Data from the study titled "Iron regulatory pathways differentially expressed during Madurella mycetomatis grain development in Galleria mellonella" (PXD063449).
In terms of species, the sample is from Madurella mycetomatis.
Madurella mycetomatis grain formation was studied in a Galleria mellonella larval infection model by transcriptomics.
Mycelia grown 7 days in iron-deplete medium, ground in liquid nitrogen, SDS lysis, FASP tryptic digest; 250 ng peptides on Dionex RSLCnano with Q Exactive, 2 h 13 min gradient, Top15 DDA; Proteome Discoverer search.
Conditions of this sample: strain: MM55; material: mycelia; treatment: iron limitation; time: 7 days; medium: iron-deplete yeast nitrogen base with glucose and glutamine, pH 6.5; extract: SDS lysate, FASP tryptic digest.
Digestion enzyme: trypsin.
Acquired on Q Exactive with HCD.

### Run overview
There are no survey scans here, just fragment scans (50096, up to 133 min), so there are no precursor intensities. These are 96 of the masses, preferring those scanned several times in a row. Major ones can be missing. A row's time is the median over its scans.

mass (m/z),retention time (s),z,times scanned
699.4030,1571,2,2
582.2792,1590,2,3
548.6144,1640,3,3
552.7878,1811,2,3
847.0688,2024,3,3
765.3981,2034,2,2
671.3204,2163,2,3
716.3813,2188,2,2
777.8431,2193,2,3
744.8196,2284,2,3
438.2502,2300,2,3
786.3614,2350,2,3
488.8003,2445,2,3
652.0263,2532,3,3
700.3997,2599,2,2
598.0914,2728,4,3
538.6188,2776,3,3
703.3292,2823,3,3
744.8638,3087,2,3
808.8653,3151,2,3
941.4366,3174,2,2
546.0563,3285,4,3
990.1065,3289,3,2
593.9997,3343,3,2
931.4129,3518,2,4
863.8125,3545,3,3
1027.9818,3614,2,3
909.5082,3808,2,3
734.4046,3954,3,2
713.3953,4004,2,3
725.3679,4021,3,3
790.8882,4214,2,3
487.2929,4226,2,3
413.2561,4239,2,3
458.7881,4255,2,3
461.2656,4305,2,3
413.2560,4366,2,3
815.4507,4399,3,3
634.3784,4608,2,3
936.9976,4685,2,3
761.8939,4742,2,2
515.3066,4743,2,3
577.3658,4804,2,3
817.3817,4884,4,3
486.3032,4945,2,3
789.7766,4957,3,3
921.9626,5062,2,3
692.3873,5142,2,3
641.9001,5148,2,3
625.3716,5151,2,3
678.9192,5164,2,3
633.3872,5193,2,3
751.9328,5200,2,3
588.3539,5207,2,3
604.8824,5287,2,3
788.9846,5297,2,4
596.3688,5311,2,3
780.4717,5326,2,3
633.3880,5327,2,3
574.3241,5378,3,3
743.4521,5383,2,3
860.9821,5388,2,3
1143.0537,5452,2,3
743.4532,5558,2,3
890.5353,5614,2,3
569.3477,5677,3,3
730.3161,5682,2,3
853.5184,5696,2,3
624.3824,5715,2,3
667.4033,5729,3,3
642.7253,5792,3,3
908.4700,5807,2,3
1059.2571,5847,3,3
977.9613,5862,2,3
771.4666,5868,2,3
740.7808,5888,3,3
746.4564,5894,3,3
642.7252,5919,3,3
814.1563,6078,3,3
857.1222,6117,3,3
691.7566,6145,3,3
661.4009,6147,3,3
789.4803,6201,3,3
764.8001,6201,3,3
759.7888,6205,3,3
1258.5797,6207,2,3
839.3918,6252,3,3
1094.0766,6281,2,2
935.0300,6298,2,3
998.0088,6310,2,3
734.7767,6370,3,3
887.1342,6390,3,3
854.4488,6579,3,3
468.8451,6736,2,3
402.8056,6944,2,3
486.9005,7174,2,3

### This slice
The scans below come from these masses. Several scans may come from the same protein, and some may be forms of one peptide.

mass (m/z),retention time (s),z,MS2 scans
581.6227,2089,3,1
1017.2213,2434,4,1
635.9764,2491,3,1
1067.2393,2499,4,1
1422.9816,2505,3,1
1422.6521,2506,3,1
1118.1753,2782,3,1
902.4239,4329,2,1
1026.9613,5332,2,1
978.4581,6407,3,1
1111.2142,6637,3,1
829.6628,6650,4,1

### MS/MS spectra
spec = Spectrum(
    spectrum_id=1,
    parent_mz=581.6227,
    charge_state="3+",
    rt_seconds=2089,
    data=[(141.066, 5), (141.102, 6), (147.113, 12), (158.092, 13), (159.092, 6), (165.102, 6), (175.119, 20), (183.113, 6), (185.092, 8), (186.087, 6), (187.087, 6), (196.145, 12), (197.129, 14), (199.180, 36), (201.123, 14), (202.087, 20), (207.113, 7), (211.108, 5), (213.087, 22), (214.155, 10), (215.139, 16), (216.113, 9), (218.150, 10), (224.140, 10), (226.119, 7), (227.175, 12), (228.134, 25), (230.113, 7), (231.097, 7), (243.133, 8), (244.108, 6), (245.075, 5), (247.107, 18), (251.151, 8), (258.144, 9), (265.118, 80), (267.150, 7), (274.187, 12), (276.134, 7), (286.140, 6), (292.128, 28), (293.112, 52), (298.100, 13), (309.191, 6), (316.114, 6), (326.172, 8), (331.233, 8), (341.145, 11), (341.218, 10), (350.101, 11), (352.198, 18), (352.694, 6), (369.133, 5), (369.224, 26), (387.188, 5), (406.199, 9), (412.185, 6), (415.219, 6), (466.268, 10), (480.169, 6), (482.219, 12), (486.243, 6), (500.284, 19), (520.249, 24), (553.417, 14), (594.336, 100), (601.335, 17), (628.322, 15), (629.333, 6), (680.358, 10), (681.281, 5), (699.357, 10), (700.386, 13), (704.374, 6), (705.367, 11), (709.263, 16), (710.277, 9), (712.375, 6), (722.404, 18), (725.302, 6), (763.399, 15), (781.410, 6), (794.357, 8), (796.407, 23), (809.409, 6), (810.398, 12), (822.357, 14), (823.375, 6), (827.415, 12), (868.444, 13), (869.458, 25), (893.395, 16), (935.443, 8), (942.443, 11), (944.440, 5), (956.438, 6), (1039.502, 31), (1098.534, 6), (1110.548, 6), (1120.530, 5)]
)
What each peak is:
147.113 y1
201.123 y2-NH3
218.150 y2
265.118 a2
293.112 b2
331.233 y3
341.145 internal PDQ
341.218 internal ILN
369.133 internal AC(+57.02)H
406.199 b3
482.219 internal AC(+57.02)HL
520.249 y9++
628.322 y5
699.357 y6
810.398 y7-NH3
827.415 y7
942.443 y8
1039.502 y9
1110.548 y10
Putative peptide: YEILNAPDQAC(+57.02)HLAK, probability 0.99

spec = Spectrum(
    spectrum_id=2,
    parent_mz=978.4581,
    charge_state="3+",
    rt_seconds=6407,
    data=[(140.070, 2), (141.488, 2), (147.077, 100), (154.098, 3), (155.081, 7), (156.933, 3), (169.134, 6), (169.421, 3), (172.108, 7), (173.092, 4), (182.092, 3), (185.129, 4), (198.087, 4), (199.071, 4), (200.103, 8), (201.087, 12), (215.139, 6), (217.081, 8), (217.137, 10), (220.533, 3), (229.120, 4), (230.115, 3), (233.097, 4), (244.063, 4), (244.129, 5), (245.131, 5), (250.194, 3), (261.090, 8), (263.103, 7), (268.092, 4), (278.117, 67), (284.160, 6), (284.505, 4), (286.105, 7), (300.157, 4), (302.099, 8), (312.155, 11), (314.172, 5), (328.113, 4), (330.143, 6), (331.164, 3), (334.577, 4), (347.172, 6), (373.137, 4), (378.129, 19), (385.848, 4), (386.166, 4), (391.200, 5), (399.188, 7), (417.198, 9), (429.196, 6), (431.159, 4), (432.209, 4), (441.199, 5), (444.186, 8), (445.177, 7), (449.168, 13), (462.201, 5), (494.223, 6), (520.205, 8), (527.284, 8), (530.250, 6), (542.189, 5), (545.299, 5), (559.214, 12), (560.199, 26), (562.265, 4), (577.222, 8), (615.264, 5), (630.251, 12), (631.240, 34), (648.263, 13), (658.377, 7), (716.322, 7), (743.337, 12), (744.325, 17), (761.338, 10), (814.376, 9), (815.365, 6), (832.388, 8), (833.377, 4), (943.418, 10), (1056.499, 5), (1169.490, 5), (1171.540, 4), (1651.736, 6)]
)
What each peak is:
147.077 y1
172.108 a2
173.092 internal AE-CO
182.092 b2-H2O
185.129 internal AI
199.071 internal DT-H2O
200.103 b2
201.087 internal AE
215.139 internal TL
217.081 internal DT
217.137 internal IM-CO
229.120 internal LD
244.129 internal KD
245.131 internal IM
261.090 y2-NH3
263.103 internal FD
278.117 y2
300.157 internal DAI
302.099 internal DDA
314.172 internal IAE
330.143 b3-NH3
331.164 internal KDS
347.172 b3
378.129 internal FDD
391.200 y3
417.198 internal DTLS
429.196 internal AELD
432.209 internal KDST
444.186 b4-H2O
445.177 b4-NH3
449.168 internal AFDD
462.201 b4
494.223 internal SYKD
559.214 b5-H2O
560.199 b5-NH3
577.222 b5
630.251 b6-H2O
631.240 b6-NH3
648.263 b6
743.337 b7-H2O
744.325 b7-NH3
814.376 b8-H2O
815.365 b8-NH3
832.388 b8
943.418 b9-H2O
1056.499 b10-H2O
Putative peptide: QAFDDAIAELDTLSEESYKDSTLIMQ, probability 0.90

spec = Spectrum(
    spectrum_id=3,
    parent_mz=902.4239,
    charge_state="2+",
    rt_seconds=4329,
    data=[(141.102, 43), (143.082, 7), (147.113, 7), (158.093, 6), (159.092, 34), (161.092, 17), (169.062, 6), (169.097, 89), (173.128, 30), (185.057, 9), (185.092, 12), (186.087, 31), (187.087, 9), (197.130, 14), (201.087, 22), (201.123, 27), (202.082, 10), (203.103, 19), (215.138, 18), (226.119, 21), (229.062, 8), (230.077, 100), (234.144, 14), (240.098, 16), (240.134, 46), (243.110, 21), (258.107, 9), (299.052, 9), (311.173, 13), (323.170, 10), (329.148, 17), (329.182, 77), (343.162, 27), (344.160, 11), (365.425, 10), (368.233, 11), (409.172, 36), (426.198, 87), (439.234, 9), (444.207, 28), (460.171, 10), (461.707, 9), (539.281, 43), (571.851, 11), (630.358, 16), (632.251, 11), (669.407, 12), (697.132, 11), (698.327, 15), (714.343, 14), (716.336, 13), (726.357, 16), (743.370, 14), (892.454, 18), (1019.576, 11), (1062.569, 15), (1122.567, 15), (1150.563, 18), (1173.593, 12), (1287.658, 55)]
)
What each peak is:
143.082 y2-H2O
159.092 immonium W
161.092 y2
202.082 a2
230.077 b2
240.134 internal PAA
311.173 y4-H2O
329.182 y4
343.162 b3
426.198 b4-H2O
444.207 b4
539.281 b5-H2O
743.370 b6
Putative peptide: DNLTLWTSSEAEQPAAA, probability 0.90

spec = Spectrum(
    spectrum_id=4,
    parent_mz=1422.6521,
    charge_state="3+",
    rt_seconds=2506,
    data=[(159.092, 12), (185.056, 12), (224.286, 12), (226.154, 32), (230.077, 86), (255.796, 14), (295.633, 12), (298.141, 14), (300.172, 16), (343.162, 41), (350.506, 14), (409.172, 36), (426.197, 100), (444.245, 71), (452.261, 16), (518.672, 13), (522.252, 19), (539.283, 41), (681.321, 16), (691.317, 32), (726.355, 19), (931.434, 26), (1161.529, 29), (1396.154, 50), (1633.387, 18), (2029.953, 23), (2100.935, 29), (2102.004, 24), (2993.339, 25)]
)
What each peak is:
159.092 immonium W
226.154 internal PK
230.077 b2
300.172 internal LW
343.162 b3
426.197 b4-H2O
444.245 y4
539.283 b5-H2O
726.355 b6-NH3
1161.529 y11
Putative peptide: DNLTLWTSSEAEQPAAAGHADAPQQEEQKTEGTAEEPKAE via the M+1 peak, probability 0.45

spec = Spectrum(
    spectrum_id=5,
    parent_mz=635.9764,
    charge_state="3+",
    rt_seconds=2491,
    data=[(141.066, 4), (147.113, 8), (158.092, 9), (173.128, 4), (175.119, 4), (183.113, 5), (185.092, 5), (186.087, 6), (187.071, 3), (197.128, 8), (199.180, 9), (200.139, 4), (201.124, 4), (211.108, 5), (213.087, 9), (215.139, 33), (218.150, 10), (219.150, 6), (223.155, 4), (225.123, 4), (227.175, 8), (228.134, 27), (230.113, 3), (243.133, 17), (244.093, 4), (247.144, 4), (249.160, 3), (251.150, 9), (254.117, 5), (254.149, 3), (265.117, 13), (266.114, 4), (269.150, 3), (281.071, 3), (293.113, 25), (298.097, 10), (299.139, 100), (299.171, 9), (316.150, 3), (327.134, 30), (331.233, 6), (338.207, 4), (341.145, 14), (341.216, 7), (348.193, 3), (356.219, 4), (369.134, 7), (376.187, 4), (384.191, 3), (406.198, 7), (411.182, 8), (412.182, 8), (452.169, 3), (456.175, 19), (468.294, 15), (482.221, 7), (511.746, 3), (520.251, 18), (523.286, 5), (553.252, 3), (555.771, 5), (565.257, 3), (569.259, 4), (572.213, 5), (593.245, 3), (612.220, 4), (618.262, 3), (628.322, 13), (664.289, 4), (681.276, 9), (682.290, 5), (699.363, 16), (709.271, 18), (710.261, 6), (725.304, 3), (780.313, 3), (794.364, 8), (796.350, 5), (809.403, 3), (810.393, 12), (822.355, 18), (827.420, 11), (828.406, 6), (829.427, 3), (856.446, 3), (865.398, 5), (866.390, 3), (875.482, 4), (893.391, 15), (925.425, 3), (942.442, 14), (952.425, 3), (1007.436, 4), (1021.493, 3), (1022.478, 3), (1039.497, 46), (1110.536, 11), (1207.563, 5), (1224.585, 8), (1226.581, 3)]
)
Compared with scan 1, this peptide measures about 163.06 Da heavier. Shared peaks include that scan's y3, y5, y6, y7, y8, y9, y9++ and y10. Moved by the same mass: that scan's b2 to 456.175 (b3 here), b3 to 569.259 (b4 here).
What each peak is:
147.113 y1
158.092 internal NA-CO
185.092 internal PD-CO
186.087 internal NA
199.180 internal IL-CO
200.139 y2-H2O
201.124 y2-NH3
213.087 internal PD
215.139 internal EI-CO
218.150 y2
223.155 internal HL-CO
225.123 internal EI-H2O
227.175 internal IL
228.134 internal LN
243.133 internal EI
244.093 internal DQ
251.150 internal HL
265.117 internal YE-CO
293.113 internal YE
298.097 internal C(+57.02)H
299.139 a2
299.171 internal LNA
327.134 b2
331.233 y3
338.207 internal EIL-H2O
341.145 internal PDQ
341.216 internal ILN
356.219 internal EIL
369.134 internal AC(+57.02)H
406.198 internal YEI
411.182 internal C(+57.02)HL
412.182 internal APDQ
456.175 b3
468.294 y4
482.221 internal AC(+57.02)HL
520.251 y9++
555.771 y10++
569.259 b4
572.213 internal PDQAC(+57.02)
628.322 y5
699.363 y6
709.271 internal PDQAC(+57.02)H
810.393 y7-NH3
827.420 y7
925.425 y8-NH3
942.442 y8
1021.493 y9-H2O
1022.478 y9-NH3
1039.497 y9
1110.536 y10
1207.563 b10
1224.585 y11
Putative peptide: YYEILNAPDQAC(+57.02)HLAK, probability 0.99

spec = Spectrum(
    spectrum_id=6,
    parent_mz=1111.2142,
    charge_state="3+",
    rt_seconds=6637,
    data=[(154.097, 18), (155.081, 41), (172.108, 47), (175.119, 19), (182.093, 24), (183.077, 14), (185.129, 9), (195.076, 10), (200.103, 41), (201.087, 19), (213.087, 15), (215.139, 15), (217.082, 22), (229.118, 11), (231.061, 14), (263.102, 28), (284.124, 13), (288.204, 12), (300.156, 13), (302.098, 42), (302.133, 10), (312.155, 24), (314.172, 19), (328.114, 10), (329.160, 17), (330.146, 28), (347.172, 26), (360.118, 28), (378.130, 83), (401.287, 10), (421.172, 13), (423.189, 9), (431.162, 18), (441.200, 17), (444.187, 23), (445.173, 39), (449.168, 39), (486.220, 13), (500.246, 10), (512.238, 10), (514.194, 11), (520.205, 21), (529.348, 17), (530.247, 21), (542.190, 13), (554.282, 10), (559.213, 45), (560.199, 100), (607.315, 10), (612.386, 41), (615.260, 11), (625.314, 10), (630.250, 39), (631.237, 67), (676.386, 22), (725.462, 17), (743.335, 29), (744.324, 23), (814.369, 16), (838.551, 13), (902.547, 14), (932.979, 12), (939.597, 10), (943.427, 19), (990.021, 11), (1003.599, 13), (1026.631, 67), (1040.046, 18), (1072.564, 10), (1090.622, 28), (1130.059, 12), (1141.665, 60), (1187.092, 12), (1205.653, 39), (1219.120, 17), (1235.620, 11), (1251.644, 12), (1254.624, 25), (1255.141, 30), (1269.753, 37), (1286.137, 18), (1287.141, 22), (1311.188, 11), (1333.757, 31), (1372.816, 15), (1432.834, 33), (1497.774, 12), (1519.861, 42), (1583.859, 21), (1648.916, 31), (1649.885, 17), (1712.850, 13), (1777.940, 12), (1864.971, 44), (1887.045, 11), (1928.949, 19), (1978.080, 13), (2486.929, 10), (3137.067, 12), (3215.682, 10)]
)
Compared with scan 2, the neutral mass is about 398.27 Da heavier. Recurring here: that scan's b2 and b3. Moved by the same mass: scan 2's y2 to 676.386 (y5 here).
What each peak is:
172.108 a2
175.119 y1
182.093 b2-H2O
183.077 b2-NH3
200.103 b2
288.204 y2
300.156 internal DAI
302.098 internal DDA
314.172 internal IAE
329.160 b3-H2O
330.146 b3-NH3
347.172 b3
378.130 internal FDD
401.287 y3
444.187 b4-H2O
445.173 b4-NH3
449.168 internal AFDD
529.348 y4
559.213 b5-H2O
560.199 b5-NH3
612.386 y5-CH4SO
630.250 b6-H2O
631.237 b6-NH3
676.386 y5
725.462 y6-CH4SO
743.335 b7-H2O
744.324 b7-NH3
814.369 b8-H2O
838.551 y7-CH4SO
902.547 y7
939.597 y8-CH4SO
943.427 b9-H2O
1003.599 y8
1026.631 y9-CH4SO
1090.622 y9
1141.665 y10-CH4SO
1205.653 y10
1269.753 y11-CH4SO
1286.137 y22++
1333.757 y11
1583.859 y13
1777.940 y15-CH4SO
1864.971 y16-CH4SO
1928.949 y16
Putative peptide: QAFDDAIAELDTLSEESYKDSTLIM(+15.99)QLLR, probability 0.99

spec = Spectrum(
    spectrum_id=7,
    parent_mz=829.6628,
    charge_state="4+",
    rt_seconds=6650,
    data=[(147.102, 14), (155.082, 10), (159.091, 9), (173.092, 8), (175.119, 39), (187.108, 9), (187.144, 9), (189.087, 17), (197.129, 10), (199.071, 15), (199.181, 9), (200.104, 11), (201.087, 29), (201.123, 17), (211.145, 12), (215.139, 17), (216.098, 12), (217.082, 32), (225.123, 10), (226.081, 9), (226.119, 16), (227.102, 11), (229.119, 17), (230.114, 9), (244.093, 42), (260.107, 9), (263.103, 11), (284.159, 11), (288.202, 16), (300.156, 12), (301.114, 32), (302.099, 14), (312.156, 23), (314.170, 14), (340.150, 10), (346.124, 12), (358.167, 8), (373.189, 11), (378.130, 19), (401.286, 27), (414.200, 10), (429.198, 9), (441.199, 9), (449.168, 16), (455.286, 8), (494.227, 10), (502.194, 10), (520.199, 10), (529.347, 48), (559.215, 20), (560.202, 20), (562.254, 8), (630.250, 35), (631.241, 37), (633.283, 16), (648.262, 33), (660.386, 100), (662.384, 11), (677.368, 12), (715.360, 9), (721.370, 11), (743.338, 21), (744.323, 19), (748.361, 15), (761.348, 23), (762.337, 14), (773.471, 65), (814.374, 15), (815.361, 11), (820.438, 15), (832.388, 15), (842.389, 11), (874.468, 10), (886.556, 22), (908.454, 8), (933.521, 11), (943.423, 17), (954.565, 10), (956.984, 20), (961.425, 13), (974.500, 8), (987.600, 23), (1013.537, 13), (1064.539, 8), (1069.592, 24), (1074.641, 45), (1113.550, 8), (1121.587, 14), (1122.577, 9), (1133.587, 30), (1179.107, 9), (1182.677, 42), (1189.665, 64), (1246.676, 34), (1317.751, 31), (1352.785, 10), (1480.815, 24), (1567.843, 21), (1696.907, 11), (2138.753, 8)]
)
Relative to scan 6, the neutral mass is about 16.00 Da lighter. Shared peaks include scan 6's b2, y1, y2, y3 and y4. Moved by the same mass: scan 6's y5 to 660.386, y7 to 886.556, y8 to 987.600, y9 to 1074.641, y10 to 1189.665.
What each peak is:
173.092 internal AE-CO
175.119 y1
187.144 internal TL-CO
189.087 internal ST
197.129 internal TL-H2O
199.071 internal DT-H2O
200.104 b2
201.087 internal AE
201.123 internal LS
215.139 internal TL
217.082 internal DT
229.119 internal LD
260.107 internal MQ
263.103 internal FD
288.202 y2
300.156 internal DAI
302.099 internal DDA
314.170 internal IAE
346.124 internal SEE
373.189 internal IMQ
378.130 internal FDD
401.286 y3
429.198 internal AELD
449.168 internal AFDD
494.227 internal SYKD
529.347 y4
559.215 b5-H2O
560.202 b5-NH3
630.250 b6-H2O
631.241 b6-NH3
648.262 b6
660.386 y5
743.338 b7-H2O
744.323 b7-NH3
761.348 b7
773.471 y6
814.374 b8-H2O
815.361 b8-NH3
832.388 b8
886.556 y7
943.423 b9-H2O
956.984 y16++
961.425 b9
987.600 y8
1013.537 y17++
1074.641 y9
1121.587 y19++
1189.665 y10
1317.751 y11
1480.815 y12
1567.843 y13
1696.907 y14
Putative peptide: QAFDDAIAELDTLSEESYKDSTLIMQLLR, probability 0.99

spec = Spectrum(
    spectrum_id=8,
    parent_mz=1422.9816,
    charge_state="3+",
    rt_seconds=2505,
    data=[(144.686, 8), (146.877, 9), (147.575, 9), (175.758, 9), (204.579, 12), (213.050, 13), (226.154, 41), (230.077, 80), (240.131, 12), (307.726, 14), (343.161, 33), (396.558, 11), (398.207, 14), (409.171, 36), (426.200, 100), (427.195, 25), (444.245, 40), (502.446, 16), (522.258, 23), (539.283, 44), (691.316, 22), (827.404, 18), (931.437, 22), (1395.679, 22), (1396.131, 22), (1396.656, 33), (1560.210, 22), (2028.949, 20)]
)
What each peak is:
213.050 b2-NH3
226.154 internal PK
230.077 b2
343.161 b3
426.200 b4-H2O
444.245 y4
539.283 b5-H2O
1396.131 y27++
1560.210 y30++
Putative peptide: DNLTLWTSSEAEQPAAAGHADAPQ(+0.98)QEEQKTEGTAEEPKAE via the M+1 peak, probability 0.20 or DNLTLWTSSEAEQPAAAGHADAPQQ(+0.98)EEQKTEGTAEEPKAE via the M+1 peak, probability 0.20 or DNLTLWTSSEAEQPAAAGHADAPQQEEQ(+0.98)KTEGTAEEPKAE via the M+1 peak, probability 0.20

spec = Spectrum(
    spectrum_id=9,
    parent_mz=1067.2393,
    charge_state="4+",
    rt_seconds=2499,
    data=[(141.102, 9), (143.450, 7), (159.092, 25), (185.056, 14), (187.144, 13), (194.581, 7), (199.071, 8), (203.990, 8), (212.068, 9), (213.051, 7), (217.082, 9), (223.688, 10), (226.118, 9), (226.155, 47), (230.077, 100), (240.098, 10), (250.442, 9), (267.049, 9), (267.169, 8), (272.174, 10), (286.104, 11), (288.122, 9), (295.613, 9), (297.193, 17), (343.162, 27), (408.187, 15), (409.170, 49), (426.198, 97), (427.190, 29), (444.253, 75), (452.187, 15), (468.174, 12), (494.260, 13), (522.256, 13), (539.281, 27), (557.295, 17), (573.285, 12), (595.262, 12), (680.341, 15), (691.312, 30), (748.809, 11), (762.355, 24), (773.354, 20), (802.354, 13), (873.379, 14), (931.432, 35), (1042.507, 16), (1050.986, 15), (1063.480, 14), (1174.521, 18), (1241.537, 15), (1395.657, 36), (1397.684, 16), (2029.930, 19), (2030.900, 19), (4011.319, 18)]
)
What each peak is:
159.092 immonium W
199.071 internal SE-H2O
212.068 b2-H2O
213.051 b2-NH3
217.082 internal SE
226.118 internal QP
226.155 internal PK
230.077 b2
297.193 internal PKA
343.162 b3
426.198 b4-H2O
427.190 b4-NH3
444.253 y4
539.281 b5-H2O
557.295 b5
573.285 y5
773.354 y7
931.432 y9
1395.657 y27++
Putative peptide: DNLTLWTSSEAEQPAAAGHADAPQQEEQKTEGTAEEPKAE via the M+1 peak, probability 0.40 or DNLTLWTSSEAEQPAAAGHADAPQ(+0.98)QEEQKTEGTAEEPKAE, probability 0.05 or DNLTLWTSSEAEQPAAAGHADAPQQEEQ(+0.98)KTEGTAEEPKAE, probability 0.05 or DNLTLWTSSEAEQPAAAGHADAPQQ(+0.98)EEQKTEGTAEEPKAE, probability 0.05

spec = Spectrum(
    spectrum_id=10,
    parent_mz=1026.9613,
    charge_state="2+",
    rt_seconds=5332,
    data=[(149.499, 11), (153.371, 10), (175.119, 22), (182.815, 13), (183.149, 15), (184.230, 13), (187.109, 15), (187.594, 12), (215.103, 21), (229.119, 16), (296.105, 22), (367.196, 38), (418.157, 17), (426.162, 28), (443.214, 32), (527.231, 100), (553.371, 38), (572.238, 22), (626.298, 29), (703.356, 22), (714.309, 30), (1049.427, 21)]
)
What each peak is:
187.109 y2-NH3
229.119 internal DI
367.196 y3
418.157 b5
527.231 y4
572.238 b7-H2O
626.298 y5
Putative peptide: AGSSDATLADIFDYVC(+57.02)YGK, probability 0.60

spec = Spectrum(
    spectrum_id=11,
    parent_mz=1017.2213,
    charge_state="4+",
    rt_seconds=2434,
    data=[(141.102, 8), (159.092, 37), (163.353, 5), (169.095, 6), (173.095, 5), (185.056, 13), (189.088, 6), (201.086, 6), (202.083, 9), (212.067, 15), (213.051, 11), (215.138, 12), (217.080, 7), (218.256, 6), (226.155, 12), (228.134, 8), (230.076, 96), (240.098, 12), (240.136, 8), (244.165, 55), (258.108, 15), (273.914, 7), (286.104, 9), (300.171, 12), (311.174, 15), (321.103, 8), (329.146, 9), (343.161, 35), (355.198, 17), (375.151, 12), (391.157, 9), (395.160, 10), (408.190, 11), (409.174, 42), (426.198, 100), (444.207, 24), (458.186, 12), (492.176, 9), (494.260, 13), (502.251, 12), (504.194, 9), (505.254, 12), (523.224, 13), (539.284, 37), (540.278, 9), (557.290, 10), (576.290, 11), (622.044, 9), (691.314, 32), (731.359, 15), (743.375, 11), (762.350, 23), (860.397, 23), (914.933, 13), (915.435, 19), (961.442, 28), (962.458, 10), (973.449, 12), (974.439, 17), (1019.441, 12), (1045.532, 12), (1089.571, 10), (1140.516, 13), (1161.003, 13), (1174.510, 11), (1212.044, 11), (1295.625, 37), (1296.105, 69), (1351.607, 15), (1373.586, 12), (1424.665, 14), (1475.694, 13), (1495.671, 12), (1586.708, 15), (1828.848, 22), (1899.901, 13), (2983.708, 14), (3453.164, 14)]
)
What each peak is:
159.092 immonium W
189.088 internal TS
201.086 internal EA
202.083 a2
212.067 b2-H2O
213.051 b2-NH3
215.138 internal LT
217.080 internal SE
226.155 y2-H2O
228.134 internal NL
230.076 b2
240.098 internal EQ-H2O
240.136 internal PAA
244.165 y2
258.108 internal EQ
300.171 internal LW
311.174 internal PAAA
329.146 internal AEQ
343.161 b3
355.198 y3-H2O
375.151 internal SSEA
426.198 b4-H2O
444.207 b4
458.186 internal EAEQ
502.251 y4
505.254 internal PAAAGH
539.284 b5-H2O
557.290 b5
731.359 y7
743.375 b6
860.397 y8
914.933 y16++
915.435 y16++ isotope
961.442 y9
973.449 y28+++
1140.516 y21++
1295.625 y25++
1351.607 b26-NH3++
1586.708 y14-NH3
1828.848 y16
1899.901 y17
Putative peptide: DNLTLWTSSEAEQPAAAGHADAPQQEEQKTEGTAEEPK via the M+1 peak, probability 0.90

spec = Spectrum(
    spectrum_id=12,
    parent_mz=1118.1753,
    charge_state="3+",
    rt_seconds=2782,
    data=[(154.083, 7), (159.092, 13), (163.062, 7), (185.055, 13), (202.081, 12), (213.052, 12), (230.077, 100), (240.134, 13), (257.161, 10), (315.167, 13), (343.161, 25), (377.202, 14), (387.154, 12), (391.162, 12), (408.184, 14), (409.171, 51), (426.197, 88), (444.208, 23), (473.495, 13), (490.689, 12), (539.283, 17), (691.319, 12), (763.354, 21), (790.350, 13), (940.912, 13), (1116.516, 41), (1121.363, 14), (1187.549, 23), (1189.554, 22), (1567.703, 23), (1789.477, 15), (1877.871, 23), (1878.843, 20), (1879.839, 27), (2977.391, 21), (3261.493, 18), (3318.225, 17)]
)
Compared with scan 3, this peptide measures about 1548.67 Da heavier. Shared peaks include scan 3's b2, b3 and b4. Moved by the same mass: that scan's y4 to 1877.871 (y18 here).
What each peak is:
159.092 immonium W
202.081 a2
213.052 b2-NH3
230.077 b2
240.134 internal PAA
257.161 internal QK
315.167 a3
343.161 b3
377.202 y3
426.197 b4-H2O
444.208 b4
539.283 b5-H2O
1116.516 y9
1187.549 y10
1567.703 y14
1877.871 y18
Putative peptide: DNLTLWTSSEAEQPAAAGHADAPQQEEQKTE, probability 0.90

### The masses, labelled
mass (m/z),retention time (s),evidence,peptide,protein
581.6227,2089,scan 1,YEILNAPDQAC(+57.02)HLAK,DNA damage checkpoint protein rad24 (A0A175W2D6)
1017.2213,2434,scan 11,DNLTLWTSSEAEQPAAAGHADAPQQEEQKTEGTAEEPK via the M+1 peak,DNA damage checkpoint protein rad24 (A0A175W2D6)
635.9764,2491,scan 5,YYEILNAPDQAC(+57.02)HLAK,DNA damage checkpoint protein rad24 (A0A175W2D6)
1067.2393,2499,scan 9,DNLTLWTSSEAEQPAAAGHADAPQQEEQKTEGTAEEPKAE via the M+1 peak (only a guess),"DNA damage checkpoint protein rad24 (A0A175W2D6), if the peptide is right"
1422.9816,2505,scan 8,DNLTLWTSSEAEQPAAAGHADAPQ(+0.98)QEEQKTEGTAEEPKAE via the M+1 peak (only a guess),"DNA damage checkpoint protein rad24 (A0A175W2D6), if the peptide is right"
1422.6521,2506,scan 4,DNLTLWTSSEAEQPAAAGHADAPQQEEQKTEGTAEEPKAE via the M+1 peak (only a guess),"DNA damage checkpoint protein rad24 (A0A175W2D6), if the peptide is right"
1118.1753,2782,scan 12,DNLTLWTSSEAEQPAAAGHADAPQQEEQKTE,DNA damage checkpoint protein rad24 (A0A175W2D6)
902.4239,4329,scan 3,DNLTLWTSSEAEQPAAA,DNA damage checkpoint protein rad24 (A0A175W2D6)
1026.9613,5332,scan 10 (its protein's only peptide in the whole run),AGSSDATLADIFDYVC(+57.02)YGK (uncertain),"DNA-directed RNA polymerases I, II, and III subunit RPABC3 (A0A175W116), if the peptide is right (rests on one peptide)"
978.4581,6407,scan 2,QAFDDAIAELDTLSEESYKDSTLIMQ,DNA damage checkpoint protein rad24 (A0A175W2D6)
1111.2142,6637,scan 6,QAFDDAIAELDTLSEESYKDSTLIM(+15.99)QLLR,DNA damage checkpoint protein rad24 (A0A175W2D6)
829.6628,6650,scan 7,QAFDDAIAELDTLSEESYKDSTLIMQLLR,DNA damage checkpoint protein rad24 (A0A175W2D6)

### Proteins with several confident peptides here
- Scans 1, 2, 3, 5, 6, 7, 11 and 12: 7 peptides of DNA damage checkpoint protein rad24 (MMYC01_205052, A0A175W2D6). These scans cover residues 189-271 of its 273 residues. Scans 4, 8 and 9 may belong here too.